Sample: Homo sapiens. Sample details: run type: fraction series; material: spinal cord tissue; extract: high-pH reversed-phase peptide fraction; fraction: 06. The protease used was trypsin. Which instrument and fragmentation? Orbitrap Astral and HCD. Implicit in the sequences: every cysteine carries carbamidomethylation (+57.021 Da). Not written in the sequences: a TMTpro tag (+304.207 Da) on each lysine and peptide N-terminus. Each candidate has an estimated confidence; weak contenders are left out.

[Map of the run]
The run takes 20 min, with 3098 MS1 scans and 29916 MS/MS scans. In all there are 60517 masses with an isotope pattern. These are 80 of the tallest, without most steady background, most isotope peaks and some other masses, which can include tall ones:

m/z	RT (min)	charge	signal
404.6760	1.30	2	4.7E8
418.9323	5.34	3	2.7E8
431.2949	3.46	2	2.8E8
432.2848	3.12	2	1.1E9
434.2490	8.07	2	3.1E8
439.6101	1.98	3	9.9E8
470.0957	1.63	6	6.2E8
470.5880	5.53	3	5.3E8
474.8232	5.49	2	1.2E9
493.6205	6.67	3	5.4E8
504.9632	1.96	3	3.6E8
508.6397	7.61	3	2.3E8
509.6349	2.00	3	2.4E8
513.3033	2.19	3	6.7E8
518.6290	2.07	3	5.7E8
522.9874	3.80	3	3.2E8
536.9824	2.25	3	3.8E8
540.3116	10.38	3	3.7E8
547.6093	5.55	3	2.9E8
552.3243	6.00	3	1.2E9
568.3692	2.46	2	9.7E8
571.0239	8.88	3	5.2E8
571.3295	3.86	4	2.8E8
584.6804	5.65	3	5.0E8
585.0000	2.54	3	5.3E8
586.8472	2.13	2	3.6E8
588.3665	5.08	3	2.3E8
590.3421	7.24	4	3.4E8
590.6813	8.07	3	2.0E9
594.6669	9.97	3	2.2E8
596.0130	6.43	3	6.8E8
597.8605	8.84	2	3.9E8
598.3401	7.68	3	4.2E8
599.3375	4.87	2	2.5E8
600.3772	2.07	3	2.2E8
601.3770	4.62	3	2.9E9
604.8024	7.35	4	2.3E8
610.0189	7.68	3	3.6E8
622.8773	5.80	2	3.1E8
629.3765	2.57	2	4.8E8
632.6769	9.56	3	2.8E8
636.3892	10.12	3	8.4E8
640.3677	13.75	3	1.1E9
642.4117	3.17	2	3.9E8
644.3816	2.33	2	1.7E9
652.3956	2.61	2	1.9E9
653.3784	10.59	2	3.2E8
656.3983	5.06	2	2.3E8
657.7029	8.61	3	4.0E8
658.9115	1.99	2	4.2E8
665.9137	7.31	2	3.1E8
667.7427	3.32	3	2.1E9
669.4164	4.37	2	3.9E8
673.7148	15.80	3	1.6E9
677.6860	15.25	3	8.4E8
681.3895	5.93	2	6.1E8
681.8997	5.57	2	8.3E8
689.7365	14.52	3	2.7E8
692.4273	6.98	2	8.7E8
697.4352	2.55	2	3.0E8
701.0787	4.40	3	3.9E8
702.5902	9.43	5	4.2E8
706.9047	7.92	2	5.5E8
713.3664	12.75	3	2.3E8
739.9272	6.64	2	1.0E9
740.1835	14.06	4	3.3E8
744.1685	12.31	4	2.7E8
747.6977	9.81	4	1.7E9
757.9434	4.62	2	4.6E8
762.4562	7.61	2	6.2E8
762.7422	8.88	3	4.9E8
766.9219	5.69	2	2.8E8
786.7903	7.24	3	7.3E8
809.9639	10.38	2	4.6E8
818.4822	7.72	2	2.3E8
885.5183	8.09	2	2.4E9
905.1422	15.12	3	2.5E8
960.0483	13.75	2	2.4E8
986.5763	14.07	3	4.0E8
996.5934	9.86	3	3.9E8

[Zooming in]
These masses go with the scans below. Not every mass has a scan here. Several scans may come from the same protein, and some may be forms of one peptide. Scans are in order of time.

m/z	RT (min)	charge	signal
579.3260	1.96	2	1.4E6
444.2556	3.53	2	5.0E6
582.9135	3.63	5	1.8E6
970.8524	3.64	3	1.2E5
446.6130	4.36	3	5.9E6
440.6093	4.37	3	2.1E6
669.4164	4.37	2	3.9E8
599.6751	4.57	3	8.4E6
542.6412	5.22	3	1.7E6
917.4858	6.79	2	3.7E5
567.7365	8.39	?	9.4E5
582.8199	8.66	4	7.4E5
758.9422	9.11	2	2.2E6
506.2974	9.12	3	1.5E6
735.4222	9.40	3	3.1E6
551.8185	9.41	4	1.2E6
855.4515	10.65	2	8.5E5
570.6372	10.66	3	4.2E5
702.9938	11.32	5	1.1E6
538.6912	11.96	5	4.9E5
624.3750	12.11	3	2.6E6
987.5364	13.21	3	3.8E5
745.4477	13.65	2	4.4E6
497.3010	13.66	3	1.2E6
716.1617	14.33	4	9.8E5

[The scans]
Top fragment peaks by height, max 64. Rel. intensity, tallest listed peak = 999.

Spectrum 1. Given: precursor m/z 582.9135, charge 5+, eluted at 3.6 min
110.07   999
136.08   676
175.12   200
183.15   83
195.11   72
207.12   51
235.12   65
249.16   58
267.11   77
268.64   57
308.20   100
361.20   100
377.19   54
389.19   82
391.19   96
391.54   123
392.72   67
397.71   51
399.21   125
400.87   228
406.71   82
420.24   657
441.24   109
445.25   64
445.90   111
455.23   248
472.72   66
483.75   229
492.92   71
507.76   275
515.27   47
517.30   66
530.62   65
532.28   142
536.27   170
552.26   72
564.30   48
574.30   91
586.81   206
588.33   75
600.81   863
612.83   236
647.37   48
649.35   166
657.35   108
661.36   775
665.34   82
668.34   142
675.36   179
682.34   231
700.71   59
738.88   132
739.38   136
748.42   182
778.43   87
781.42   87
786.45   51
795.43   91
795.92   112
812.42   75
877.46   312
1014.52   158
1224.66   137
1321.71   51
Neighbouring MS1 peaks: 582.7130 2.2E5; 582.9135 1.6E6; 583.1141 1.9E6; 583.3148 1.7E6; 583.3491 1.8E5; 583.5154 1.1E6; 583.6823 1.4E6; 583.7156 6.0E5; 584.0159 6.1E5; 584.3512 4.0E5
Fragment ions:
  175.12 y1 +R
  399.21 y3 +SH
  536.27 y4 +H
  268.64 y4++
  649.35 y5 +I
  748.42 y6 +V
  877.46 y7 +E
  1014.52 y8 +H
  507.76 y8++
  564.30 y9++ +I
  1224.66 y10 +P
  612.83 y10++
  1321.71 y11 +P
  661.36 y11++
  441.24 y11+++
  420.24 b1 +D
  517.30 b2 +P
  588.33 b3 +A
  675.36 b4 +S
  812.42 b5 +H
  406.71 b5++
  483.75 b7++ +PG
  532.28 b8++ +P
  600.81 b9++ +H
  400.87 b9+++
  682.34 b10++ +Y
  455.23 b10+++
  738.88 b11++ +L
  492.92 b11+++
  795.43 b12++ +L
  530.62 b12+++
  657.35 b4-H2O
  397.71 b5-H2O++
  647.37 a4
  195.11 internal PP
  207.12 internal HP-CO
  235.12 internal HP
  267.11 internal HE
  308.20 internal LPP
  389.19 internal HPGP
  445.25 internal PPIH
  552.26 internal PGPHY
  574.30 internal PPIHE
  665.34 internal PGPHYL
  110.07 imm. H
  136.08 imm. Y
  739.38 b11++ iso1
Candidate peptides:
1. DPASHPGPHYLLPPIHEVIHSHR - 99%
From: Hyaluronan and proteoglycan link protein 2 (HAPLN2, Q9GZV7)

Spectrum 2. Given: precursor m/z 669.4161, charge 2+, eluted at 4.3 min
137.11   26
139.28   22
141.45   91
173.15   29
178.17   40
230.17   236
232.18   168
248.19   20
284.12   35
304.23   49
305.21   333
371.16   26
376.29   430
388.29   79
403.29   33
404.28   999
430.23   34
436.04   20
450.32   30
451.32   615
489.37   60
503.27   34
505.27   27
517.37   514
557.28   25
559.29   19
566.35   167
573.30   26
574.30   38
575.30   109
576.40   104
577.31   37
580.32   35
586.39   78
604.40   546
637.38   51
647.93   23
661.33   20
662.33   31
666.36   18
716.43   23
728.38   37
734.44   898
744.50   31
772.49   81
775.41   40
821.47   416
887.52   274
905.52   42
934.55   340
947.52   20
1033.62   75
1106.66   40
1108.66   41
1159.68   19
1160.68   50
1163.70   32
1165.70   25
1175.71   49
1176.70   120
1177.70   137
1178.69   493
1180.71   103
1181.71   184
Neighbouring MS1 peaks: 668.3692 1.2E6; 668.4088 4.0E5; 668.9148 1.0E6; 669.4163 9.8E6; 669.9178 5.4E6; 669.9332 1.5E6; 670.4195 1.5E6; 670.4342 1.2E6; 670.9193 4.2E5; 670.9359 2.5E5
Fragment ions:
  451.32 y1 +K
  566.35 y2 +D
  637.38 y3 +A
  734.44 y4 +P
  821.47 y5 +S
  934.55 y6 +L
  404.28 b1 +V
  517.37 b2 +L
  604.40 b3 +S
  772.49 b5 +PA
  887.52 b6 +D
  716.43 y4-H2O
  586.39 b3-H2O
  376.29 a1
  489.37 a2
  576.40 a3
  744.50 a5
  284.12 internal PAD
  371.16 internal SPAD
  305.21 whole tag
Candidate peptides:
1. VLSPADK - 99%
From: Hemoglobin subunit alpha (HBA1, P69905) (or a close relative)

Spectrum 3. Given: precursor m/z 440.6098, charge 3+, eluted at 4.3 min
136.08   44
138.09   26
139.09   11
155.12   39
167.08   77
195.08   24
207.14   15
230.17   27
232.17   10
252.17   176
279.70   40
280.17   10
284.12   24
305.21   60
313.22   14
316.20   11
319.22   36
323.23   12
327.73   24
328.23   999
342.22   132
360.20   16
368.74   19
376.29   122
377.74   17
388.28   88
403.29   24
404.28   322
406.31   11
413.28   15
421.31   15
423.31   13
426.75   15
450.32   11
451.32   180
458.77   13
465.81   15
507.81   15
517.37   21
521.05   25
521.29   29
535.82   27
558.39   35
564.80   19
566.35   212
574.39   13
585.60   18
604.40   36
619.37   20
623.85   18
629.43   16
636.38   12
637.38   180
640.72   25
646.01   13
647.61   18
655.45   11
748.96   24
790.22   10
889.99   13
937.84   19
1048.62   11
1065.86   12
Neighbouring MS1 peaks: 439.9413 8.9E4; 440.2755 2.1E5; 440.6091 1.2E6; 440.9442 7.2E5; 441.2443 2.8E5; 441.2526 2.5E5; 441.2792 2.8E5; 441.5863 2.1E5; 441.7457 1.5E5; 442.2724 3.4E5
Compared with scan 2, this peptide measures about 18.01 Da lighter. The peaks in common include that scan's b1, b2, y1, y2 and y3.
Fragment ions:
  451.32 y1 +K
  566.35 y2 +D
  637.38 y3 +A
  458.77 y6++ +LS(-18.01)P
  404.28 b1 +V
  517.37 b2 +L
  619.37 y3-H2O
  376.29 a1
  558.39 a3
  280.17 internal LS(-18.01)P
  284.12 internal PAD
  305.21 whole tag
Candidate peptides:
1. VLS(-18.01)PADK - 75%
From: Hemoglobin subunit alpha (HBA1, P69905) (or a close relative), if the peptide is right

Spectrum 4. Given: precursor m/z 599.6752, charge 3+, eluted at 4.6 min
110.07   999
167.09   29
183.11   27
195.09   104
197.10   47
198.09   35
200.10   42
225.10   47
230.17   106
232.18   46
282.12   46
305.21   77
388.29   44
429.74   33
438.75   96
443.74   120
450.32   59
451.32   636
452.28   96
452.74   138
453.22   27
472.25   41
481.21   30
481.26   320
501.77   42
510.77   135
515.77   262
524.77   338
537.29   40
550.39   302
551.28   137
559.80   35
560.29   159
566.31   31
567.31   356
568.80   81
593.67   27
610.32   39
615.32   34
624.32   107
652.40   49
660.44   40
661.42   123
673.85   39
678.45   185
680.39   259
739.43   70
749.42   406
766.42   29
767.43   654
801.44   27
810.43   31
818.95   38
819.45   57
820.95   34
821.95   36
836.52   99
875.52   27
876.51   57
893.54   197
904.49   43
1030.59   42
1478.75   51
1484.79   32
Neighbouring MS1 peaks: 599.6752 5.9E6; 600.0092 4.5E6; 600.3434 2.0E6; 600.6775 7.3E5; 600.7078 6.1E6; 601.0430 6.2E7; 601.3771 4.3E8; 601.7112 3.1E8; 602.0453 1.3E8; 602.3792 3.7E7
Fragment ions:
  451.32 y1 +K
  550.39 y2 +V
  678.45 y3 +Q
  836.52 y5 +SA
  893.54 y6 +G
  1030.59 y7 +H
  452.28 b1 +F
  567.31 b2 +D
  680.39 b3 +L
  767.43 b4 +S
  904.49 b5 +H
  452.74 b5++
  481.26 b6++ +G
  524.77 b7++ +S
  560.29 b8++ +A
  624.32 b9++ +Q
  673.85 b10++ +V
  660.44 y3-H2O
  661.42 y3-NH3
  875.52 y6-H2O
  876.51 y6-NH3
  749.42 b4-H2O
  443.74 b5-H2O++
  472.25 b6-H2O++
  515.77 b7-H2O++
  551.28 b8-H2O++
  615.32 b9-H2O++
  652.40 a3
  739.43 a4
  593.67 precursor-H2O+++
  167.09 internal HG-CO
  195.09 internal HG
  197.10 internal SH-CO
  200.10 internal AQ
  225.10 internal SH
  282.12 internal SHG
  110.07 imm. H
  305.21 whole tag
Candidate peptides:
1. FDLSHGSAQVK - 99%
From: Hemoglobin subunit alpha (HBA1, P69905) (or a close relative)

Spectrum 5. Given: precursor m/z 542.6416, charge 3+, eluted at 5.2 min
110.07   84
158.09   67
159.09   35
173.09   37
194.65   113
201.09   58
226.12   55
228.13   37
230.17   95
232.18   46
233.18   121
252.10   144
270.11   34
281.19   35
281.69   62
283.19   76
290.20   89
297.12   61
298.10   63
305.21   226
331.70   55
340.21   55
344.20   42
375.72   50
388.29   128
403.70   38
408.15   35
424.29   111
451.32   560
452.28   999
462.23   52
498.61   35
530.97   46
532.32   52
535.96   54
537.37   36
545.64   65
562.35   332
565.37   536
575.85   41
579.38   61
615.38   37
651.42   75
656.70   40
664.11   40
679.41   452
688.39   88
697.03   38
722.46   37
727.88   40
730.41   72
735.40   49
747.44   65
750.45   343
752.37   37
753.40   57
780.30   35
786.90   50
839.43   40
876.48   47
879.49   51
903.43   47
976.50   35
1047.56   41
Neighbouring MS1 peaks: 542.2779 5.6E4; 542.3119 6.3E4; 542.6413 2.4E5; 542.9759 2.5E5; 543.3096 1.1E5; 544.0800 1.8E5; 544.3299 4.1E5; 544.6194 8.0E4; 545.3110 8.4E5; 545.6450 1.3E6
Fragment ions:
  451.32 y1 +K
  579.38 y2 +Q
  290.20 y2++
  747.44 y4 +N(-17.03)A
  876.48 y5 +E
  452.28 b1 +F
  565.37 b2 +L
  679.41 b3 +N
  750.45 b4 +A
  879.49 b5 +E
  976.50 b6 +N(-17.03)
  1047.56 b7 +A
  562.35 y2-NH3
  730.41 y4-NH3
  424.29 a1
  537.37 a2
  651.42 a3
  173.09 internal AE-CO
  201.09 internal AE
  228.13 internal LN
  297.12 internal N(-17.03)AQ
  298.10 internal AEN(-17.03)
  305.21 whole tag
Candidate peptides:
1. FLNAEN(-17.03)AQK - 70%
From: Ran-specific GTPase-activating protein (RANBP1, P43487), if the peptide is right

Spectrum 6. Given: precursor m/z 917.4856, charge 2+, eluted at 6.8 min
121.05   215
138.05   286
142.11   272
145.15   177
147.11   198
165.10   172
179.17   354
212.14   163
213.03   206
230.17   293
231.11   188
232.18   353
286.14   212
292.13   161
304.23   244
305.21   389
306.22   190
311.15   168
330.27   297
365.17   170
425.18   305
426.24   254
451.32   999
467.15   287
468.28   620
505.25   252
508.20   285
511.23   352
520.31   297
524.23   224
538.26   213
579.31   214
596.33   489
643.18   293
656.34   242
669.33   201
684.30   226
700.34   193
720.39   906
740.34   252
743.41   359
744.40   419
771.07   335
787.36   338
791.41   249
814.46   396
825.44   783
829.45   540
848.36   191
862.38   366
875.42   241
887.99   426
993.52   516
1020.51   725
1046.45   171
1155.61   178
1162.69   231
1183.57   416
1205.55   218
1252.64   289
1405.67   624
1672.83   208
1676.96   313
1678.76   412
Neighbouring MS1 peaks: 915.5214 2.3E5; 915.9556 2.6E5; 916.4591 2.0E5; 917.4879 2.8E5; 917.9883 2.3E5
Fragment ions:
  451.32 y1 +K
  814.46 y4 +YEA
  468.28 b1 +Y
  596.33 b2 +Q
  743.41 b3 +F
  1020.51 b5 +NY
  1183.57 b6 +Y
  579.31 b2-NH3
  305.21 whole tag
Candidate peptides:
1. YQFNYYEAK - 99%
From: Hyaluronan and proteoglycan link protein 2 (HAPLN2, Q9GZV7)

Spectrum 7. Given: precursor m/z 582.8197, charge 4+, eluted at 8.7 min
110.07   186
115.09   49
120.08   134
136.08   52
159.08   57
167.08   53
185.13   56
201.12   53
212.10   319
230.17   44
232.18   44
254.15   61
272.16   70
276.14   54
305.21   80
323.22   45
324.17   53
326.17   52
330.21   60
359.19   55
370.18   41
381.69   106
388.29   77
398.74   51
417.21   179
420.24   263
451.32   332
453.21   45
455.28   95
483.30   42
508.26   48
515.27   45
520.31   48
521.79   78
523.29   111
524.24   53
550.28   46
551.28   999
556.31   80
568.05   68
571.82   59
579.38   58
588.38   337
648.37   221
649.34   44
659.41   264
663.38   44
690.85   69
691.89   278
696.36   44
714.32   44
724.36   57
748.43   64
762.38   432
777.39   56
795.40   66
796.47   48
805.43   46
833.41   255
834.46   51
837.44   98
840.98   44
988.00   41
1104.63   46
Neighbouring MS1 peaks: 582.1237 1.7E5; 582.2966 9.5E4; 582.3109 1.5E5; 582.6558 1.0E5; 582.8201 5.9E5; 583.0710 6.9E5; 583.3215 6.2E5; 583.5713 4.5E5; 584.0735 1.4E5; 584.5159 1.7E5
Fragment ions:
  451.32 y1 +K
  588.38 y2 +H
  659.41 y3 +A
  330.21 y3++
  796.47 y4 +H
  398.74 y4++
  455.28 y5++ +L
  556.31 y7++ +SD
  648.37 y9++ +AL
  691.89 y10++ +S
  748.43 y11++ +L
  840.98 y13++ +NA
  420.24 b1 +D
  551.28 b2 +M
  762.38 b4 +PN
  833.41 b5 +A
  523.29 a2
  159.08 internal SA
  185.13 internal AL
  201.12 internal LS
  212.10 internal PN
  254.15 internal ALS-H2O
  272.16 internal ALS
  359.19 internal SALS
  453.21 internal SDLH
  110.07 imm. H
  305.21 whole tag
Candidate peptides:
1. DMPNALSALSDLHAHK - 99%
From: Hemoglobin subunit alpha (HBA1, P69905) (or a close relative)

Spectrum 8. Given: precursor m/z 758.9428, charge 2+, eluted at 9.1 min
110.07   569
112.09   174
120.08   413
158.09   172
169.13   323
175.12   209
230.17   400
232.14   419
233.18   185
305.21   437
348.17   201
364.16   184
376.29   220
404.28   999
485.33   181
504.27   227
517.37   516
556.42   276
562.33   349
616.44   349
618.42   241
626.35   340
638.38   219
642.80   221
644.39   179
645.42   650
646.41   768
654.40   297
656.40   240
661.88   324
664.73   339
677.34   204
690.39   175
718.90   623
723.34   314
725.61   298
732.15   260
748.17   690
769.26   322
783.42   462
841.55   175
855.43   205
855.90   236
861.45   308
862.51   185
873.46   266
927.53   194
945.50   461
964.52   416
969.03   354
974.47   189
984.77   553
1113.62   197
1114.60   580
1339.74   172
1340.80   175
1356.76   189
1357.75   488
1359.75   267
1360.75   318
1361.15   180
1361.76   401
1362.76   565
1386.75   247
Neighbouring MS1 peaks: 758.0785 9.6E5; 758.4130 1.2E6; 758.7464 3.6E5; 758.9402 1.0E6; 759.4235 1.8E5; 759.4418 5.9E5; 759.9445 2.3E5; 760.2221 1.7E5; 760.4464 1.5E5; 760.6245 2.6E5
Fragment ions:
  175.12 y1 +R
  232.14 y2 +G
  1113.62 y11
  404.28 b1 +V
  517.37 b2 +L
  645.42 b4 +GA
  841.55 b6 +PV
  158.09 y1-NH3
  855.43 y8-NH3
  376.29 a1
  112.09 imm. R-NH3
  120.08 imm. F
  305.21 whole tag
Candidate peptides:
1. VLGAPVPAFEGR - 99%
From: Agrin (AGRN, O00468)

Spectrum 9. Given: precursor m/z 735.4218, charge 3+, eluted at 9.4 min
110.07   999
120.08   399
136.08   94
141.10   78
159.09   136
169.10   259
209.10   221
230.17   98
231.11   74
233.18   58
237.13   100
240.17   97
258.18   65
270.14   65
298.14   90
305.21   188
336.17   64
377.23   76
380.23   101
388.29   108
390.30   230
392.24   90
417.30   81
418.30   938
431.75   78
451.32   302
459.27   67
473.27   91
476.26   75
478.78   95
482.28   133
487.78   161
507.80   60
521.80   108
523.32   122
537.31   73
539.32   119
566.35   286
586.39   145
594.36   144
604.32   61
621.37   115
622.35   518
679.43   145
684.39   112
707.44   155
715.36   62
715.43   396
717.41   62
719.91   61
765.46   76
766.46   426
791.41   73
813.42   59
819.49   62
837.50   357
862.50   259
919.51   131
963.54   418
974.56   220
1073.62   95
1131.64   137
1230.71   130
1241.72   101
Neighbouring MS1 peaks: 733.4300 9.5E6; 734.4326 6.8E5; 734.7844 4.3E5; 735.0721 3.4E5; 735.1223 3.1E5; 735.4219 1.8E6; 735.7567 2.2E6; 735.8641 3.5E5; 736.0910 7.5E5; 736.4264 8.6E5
Fragment ions:
  451.32 y1 +K
  566.35 y2 +D
  679.43 y3 +L
  766.46 y4 +S
  837.50 y5 +A
  974.56 y6 +H
  487.78 y6++
  1073.62 y7 +V
  537.31 y7++
  1241.72 y9 +PA
  621.37 y9++
  418.30 b1 +L
  586.39 b3 +PA
  715.43 b4 +E
  862.50 b5 +F
  963.54 b6 +T
  1131.64 b8 +PA
  1230.71 b9 +V
  684.39 b10++ +H
  719.91 b11++ +A
  819.49 y5-H2O
  478.78 y6-H2O++
  390.30 a1
  141.10 internal PA-CO
  169.10 internal PA
  209.10 internal HA
  237.13 internal VH
  270.14 internal TPA
  298.14 internal PAE
  476.26 internal PAVHA
  110.07 imm. H
  120.08 imm. F
  305.21 whole tag
Candidate peptides:
1. LPAEFTPAVHASLDK - 99%
From: Hemoglobin subunit alpha (HBA1, P69905) (or a close relative)

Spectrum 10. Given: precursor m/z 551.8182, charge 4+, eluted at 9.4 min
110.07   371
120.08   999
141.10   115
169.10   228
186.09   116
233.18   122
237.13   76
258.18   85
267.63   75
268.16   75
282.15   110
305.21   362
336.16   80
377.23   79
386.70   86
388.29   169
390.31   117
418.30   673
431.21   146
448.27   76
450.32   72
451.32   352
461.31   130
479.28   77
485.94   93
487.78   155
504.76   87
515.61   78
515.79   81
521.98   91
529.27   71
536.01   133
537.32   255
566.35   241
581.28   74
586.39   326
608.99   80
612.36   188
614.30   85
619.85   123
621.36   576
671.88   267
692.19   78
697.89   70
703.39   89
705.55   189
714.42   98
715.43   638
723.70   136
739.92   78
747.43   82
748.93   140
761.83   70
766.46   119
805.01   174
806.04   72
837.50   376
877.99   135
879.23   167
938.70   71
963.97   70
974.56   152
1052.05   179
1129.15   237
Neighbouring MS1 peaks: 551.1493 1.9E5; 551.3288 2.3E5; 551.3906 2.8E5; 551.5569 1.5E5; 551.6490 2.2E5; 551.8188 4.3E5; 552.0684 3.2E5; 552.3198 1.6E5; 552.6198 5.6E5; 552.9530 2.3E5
The same neutral mass as scan 9, at another charge and at about the same time. The peaks in common include that scan's y1, y2, y4, y5, y6, y6++, y7++ and y9++.
Fragment ions:
  451.32 y1 +K
  566.35 y2 +D
  766.46 y4 +SL
  837.50 y5 +A
  974.56 y6 +H
  487.78 y6++
  537.32 y7++ +V
  621.36 y9++ +PA
  671.88 y10++ +T
  448.27 y10+++
  418.30 b1 +L
  586.39 b3 +PA
  715.43 b4 +E
  612.36 y9-H2O++
  390.31 a1
  141.10 internal PA-CO
  169.10 internal PA
  237.13 internal VH
  268.16 internal PAV
  110.07 imm. H
  120.08 imm. F
  305.21 whole tag
Candidate peptides:
1. LPAEFTPAVHASLDK - 99%
From: Hemoglobin subunit alpha (HBA1, P69905) (or a close relative)

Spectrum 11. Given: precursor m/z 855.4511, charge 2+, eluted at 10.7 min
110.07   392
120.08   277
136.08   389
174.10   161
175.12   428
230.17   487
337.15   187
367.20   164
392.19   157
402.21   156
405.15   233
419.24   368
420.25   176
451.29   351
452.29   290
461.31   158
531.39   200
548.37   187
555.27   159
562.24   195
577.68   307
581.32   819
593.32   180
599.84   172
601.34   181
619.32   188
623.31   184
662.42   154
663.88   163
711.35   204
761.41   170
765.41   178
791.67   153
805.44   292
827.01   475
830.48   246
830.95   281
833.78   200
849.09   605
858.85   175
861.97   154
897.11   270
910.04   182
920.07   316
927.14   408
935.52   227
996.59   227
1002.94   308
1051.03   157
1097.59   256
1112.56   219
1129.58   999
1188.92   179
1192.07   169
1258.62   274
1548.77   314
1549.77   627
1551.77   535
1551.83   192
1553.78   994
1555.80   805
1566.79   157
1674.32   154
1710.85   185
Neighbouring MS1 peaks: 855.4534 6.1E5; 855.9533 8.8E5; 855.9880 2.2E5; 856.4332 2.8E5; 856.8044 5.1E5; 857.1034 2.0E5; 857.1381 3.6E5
Fragment ions:
  175.12 y1 +R
  419.24 y3 +PF
  1129.58 y10
  1258.62 y11 +E
  452.29 b1 +F
  581.32 b2 +E
  765.41 b4 +PS
  935.52 b6 +LG
  402.21 y3-NH3
  562.24 y4-NH3
  1112.56 y10-NH3
  120.08 imm. F
Candidate peptides:
1. FEPSLGPVCPFR - 99%
From: Decorin (DCN, P07585)

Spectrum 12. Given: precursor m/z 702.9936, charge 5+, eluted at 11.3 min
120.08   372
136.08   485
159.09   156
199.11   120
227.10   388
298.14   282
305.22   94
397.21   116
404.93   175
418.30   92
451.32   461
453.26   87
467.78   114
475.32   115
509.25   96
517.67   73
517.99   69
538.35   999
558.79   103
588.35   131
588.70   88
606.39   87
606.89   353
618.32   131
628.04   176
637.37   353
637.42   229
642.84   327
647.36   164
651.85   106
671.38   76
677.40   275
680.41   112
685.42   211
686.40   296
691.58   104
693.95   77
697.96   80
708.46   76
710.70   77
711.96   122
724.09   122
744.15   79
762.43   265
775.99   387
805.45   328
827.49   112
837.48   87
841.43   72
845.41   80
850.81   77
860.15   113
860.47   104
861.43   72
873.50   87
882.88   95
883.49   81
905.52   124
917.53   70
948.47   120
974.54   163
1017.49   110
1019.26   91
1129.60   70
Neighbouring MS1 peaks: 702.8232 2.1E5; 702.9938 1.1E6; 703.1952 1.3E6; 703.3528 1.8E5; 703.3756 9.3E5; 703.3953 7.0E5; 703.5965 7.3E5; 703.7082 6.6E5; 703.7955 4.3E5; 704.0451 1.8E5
Fragment ions:
  451.32 y1 +K
  538.35 y2 +S
  637.42 y3 +V
  708.46 y4 +A
  467.78 y6++ +PE
  606.89 b6++
  404.93 b6+++
  711.96 b8++ +PL
  775.99 b9++ +Q
  517.67 b9+++
  588.35 b11+++ +PD
  637.37 b12+++ +F
  686.40 b13+++ +F
  724.09 b14+++ +L
  762.43 b15+++ +D
  805.45 b16+++ +E
  917.53 y6-NH3
  873.50 b11-NH3++
  199.11 internal PE-CO
  227.10 internal PE
  298.14 internal PEA
  397.21 internal PEAV
  120.08 imm. F
  136.08 imm. Y
Candidate peptides:
1. AIKPGHPLQPDFFLDEYPEAVSK - 99%
From: Hydroxysteroid dehydrogenase-like protein 2 (HSDL2, Q6YN16)

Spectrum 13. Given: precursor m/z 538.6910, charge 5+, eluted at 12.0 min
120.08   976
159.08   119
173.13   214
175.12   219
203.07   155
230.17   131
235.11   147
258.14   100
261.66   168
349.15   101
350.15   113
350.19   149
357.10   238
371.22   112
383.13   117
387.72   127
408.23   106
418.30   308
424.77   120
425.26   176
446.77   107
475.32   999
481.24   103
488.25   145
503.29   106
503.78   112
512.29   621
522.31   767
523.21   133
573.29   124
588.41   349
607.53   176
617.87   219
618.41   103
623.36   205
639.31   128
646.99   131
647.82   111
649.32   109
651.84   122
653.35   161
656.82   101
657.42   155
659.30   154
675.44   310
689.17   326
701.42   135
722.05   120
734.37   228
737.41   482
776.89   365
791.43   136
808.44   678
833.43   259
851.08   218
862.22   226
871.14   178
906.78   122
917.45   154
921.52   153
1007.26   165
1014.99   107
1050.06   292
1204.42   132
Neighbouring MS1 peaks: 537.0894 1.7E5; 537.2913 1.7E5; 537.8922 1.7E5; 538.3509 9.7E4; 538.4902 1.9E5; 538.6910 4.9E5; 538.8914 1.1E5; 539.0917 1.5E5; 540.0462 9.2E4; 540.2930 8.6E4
Fragment ions:
  175.12 y1 +R
  425.26 y3 +HL
  522.31 y4 +P
  261.66 y4++
  623.36 y5 +T
  737.41 y6 +N
  808.44 y7 +A
  921.52 y8 +L
  776.89 y15++
  833.43 y16++ +I
  418.30 b1 +L
  475.32 b2 +G
  588.41 b3 +L
  675.44 b4 +S
  408.23 y3-NH3
  639.31 y12-H2O++
  657.42 b4-H2O
  159.08 internal SA
  258.14 internal GLS
  349.15 internal SFN
  120.08 imm. F
Candidate peptides:
1. LGLSFNSISAVDN(+0.98)GSLANTPHLR selected as M+1 - 90%
From: Decorin (DCN, P07585)

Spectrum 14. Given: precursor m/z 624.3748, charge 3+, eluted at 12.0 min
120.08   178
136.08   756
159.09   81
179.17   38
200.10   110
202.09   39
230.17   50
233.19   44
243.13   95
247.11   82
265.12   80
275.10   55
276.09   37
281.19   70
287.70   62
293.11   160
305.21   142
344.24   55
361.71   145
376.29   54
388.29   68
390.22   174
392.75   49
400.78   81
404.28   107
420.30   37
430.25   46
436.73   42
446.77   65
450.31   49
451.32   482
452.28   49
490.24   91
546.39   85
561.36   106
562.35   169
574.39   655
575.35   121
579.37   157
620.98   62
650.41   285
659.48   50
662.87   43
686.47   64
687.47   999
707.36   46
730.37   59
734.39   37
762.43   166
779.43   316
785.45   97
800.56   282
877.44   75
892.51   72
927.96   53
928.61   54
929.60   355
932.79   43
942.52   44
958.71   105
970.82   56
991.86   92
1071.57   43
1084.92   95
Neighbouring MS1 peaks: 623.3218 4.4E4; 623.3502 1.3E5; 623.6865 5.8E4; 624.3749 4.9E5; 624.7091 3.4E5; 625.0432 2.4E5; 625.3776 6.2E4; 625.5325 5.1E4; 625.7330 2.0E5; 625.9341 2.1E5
Fragment ions:
  451.32 y1 +K
  579.37 y2 +Q
  650.41 y3 +A
  942.52 y5 +YE
  1071.57 y6 +E
  404.28 b1 +V
  574.39 b3 +GL
  687.47 b4 +L
  800.56 b5 +L
  929.60 b6 +E
  561.36 y2-H2O
  562.35 y2-NH3
  762.43 y4-NH3
  376.29 a1
  546.39 a3
  200.10 internal AQ
  243.13 internal LE
  265.12 internal EY-CO
  275.10 internal EY-H2O
  293.11 internal EY
  136.08 imm. Y
  305.21 whole tag
Candidate peptides:
1. VGLLLEYEAQK - 99%
From: SPRY domain-containing protein 4 (SPRYD4, Q8WW59)

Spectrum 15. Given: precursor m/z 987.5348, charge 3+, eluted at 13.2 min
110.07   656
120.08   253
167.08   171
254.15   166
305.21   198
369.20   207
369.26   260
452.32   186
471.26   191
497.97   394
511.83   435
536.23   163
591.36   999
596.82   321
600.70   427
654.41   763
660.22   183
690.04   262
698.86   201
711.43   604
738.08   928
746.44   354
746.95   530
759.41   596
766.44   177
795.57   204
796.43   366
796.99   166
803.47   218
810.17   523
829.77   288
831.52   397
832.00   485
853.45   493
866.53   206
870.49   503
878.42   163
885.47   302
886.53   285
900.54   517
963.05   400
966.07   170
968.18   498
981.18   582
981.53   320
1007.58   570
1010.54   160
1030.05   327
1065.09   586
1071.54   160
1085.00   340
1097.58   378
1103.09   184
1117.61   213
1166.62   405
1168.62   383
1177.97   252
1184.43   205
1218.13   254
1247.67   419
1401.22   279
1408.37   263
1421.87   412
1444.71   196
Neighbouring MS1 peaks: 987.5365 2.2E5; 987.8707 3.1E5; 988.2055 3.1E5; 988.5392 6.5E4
Fragment ions:
  369.26 b1++ +K
  511.83 b4++ +VAD
  654.41 b7++ +ALT
  1421.87 b8 +N
  711.43 b8++
  746.95 b9++ +A
  832.00 b11++ +VA
  900.54 b12++ +H
  1007.58 b14++ +VD
  1065.09 b15++ +D
  981.53 precursor-H2O+++
  110.07 imm. H
  305.21 whole tag
Candidate peptides:
1. KVADALTNAVAHVDDM(+15.99)PNALSAL - 55%
2. KVADALTNAVAHVDDMP(+15.99)NALSAL - 10%
Same sequence; the site is what is uncertain.
From: Hemoglobin subunit alpha (HBA1, P69905) (or a close relative), if the peptide is right

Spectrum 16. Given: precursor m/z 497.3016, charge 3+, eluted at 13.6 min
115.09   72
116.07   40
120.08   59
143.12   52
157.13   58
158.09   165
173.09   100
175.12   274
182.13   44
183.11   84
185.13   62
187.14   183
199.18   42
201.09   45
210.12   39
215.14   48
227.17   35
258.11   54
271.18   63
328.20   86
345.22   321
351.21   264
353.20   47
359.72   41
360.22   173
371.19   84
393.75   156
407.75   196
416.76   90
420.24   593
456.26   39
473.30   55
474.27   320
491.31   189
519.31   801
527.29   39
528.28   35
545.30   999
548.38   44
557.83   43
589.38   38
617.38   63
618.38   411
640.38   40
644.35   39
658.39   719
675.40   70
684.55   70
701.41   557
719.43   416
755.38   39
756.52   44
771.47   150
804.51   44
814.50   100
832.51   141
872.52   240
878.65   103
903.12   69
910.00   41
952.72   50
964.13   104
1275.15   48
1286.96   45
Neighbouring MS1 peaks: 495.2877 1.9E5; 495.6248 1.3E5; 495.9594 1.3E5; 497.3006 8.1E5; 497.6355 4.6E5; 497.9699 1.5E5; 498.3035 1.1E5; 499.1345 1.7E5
Fragment ions:
  175.12 y1 +R
  345.22 y3 +GL
  474.27 y4 +E
  545.30 y5 +A
  658.39 y6 +L
  771.47 y7 +L
  872.52 y8 +T
  420.24 b1 +D
  519.31 b2 +V
  618.38 b3 +V
  719.43 b4 +T
  832.51 b5 +L
  158.09 y1-NH3
  271.18 y2-NH3
  328.20 y3-NH3
  527.29 y5-H2O
  528.28 y5-NH3
  640.38 y6-H2O
  701.41 b4-H2O
  814.50 b5-H2O
  491.31 a2
  804.51 a5
  157.13 internal LA-CO
  173.09 internal AE-CO
  185.13 internal LA
  187.14 internal TL-CO
  199.18 internal LL-CO
  201.09 internal AE
  215.14 internal TL
  227.17 internal LL
  258.11 internal AEG
  371.19 internal LAEG
Candidate peptides:
1. DVVTLLAEGLR - 99%
From: Branched-chain alpha-ketoacid dehydrogenase kinase (BCKDK, O14874)

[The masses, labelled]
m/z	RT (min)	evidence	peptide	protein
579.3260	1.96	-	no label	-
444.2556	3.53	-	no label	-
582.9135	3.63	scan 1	DPASHPGPHYLLPPIHEVIHSHR	HAPLN2
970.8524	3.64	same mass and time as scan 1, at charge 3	DPASHPGPHYLLPPIHEVIHSHR	HAPLN2
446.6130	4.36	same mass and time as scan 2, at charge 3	VLSPADK	HBA1 (or a close relative)
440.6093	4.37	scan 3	VLS(-18.01)PADK (uncertain)	HBA1 (or a close relative), if the peptide is right
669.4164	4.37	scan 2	VLSPADK	HBA1 (or a close relative)
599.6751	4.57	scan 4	FDLSHGSAQVK	HBA1 (or a close relative)
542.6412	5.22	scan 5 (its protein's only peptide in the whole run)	FLNAEN(-17.03)AQK (uncertain)	RANBP1, if the peptide is right (rests on one peptide)
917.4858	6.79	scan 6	YQFNYYEAK	HAPLN2
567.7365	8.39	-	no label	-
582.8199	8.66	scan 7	DMPNALSALSDLHAHK	HBA1 (or a close relative)
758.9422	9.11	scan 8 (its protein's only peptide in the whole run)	VLGAPVPAFEGR	AGRN (rests on one peptide)
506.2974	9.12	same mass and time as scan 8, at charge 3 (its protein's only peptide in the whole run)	VLGAPVPAFEGR	AGRN (rests on one peptide)
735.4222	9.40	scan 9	LPAEFTPAVHASLDK	HBA1 (or a close relative)
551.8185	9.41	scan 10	LPAEFTPAVHASLDK	HBA1 (or a close relative)
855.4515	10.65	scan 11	FEPSLGPVCPFR	DCN
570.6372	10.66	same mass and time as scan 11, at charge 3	FEPSLGPVCPFR	DCN
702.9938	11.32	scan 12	AIKPGHPLQPDFFLDEYPEAVSK	HSDL2
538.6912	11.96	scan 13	LGLSFNSISAVDN(+0.98)GSLANTPHLR selected as M+1	DCN
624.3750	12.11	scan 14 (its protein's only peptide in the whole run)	VGLLLEYEAQK	SPRYD4 (rests on one peptide)
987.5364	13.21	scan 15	KVADALTNAVAHVDDM(+15.99)PNALSAL (uncertain)	HBA1 (or a close relative), if the peptide is right
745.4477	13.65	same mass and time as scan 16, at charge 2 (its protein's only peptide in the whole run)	DVVTLLAEGLR	BCKDK (rests on one peptide)
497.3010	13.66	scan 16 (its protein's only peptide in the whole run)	DVVTLLAEGLR	BCKDK (rests on one peptide)
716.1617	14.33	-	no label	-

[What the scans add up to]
- Scans 1 and 6: 2 peptides of Hyaluronan and proteoglycan link protein 2 (HAPLN2, Q9GZV7). These scans cover residues 27-49 and 159-167 of its 340 residues.
- Scans 2, 4, 7, 9 and 10: 4 peptides of Hemoglobin subunit alpha (HBA1, P69905). These scans cover residues 2-8, 47-57, 76-91 and 114-128 of its 142 residues. Scans 3 and 15 may belong here too.
- Scans 11 and 13: 2 peptides of Decorin (DCN, P07585). These scans cover residues 46-57 and 250-272 of its 359 residues.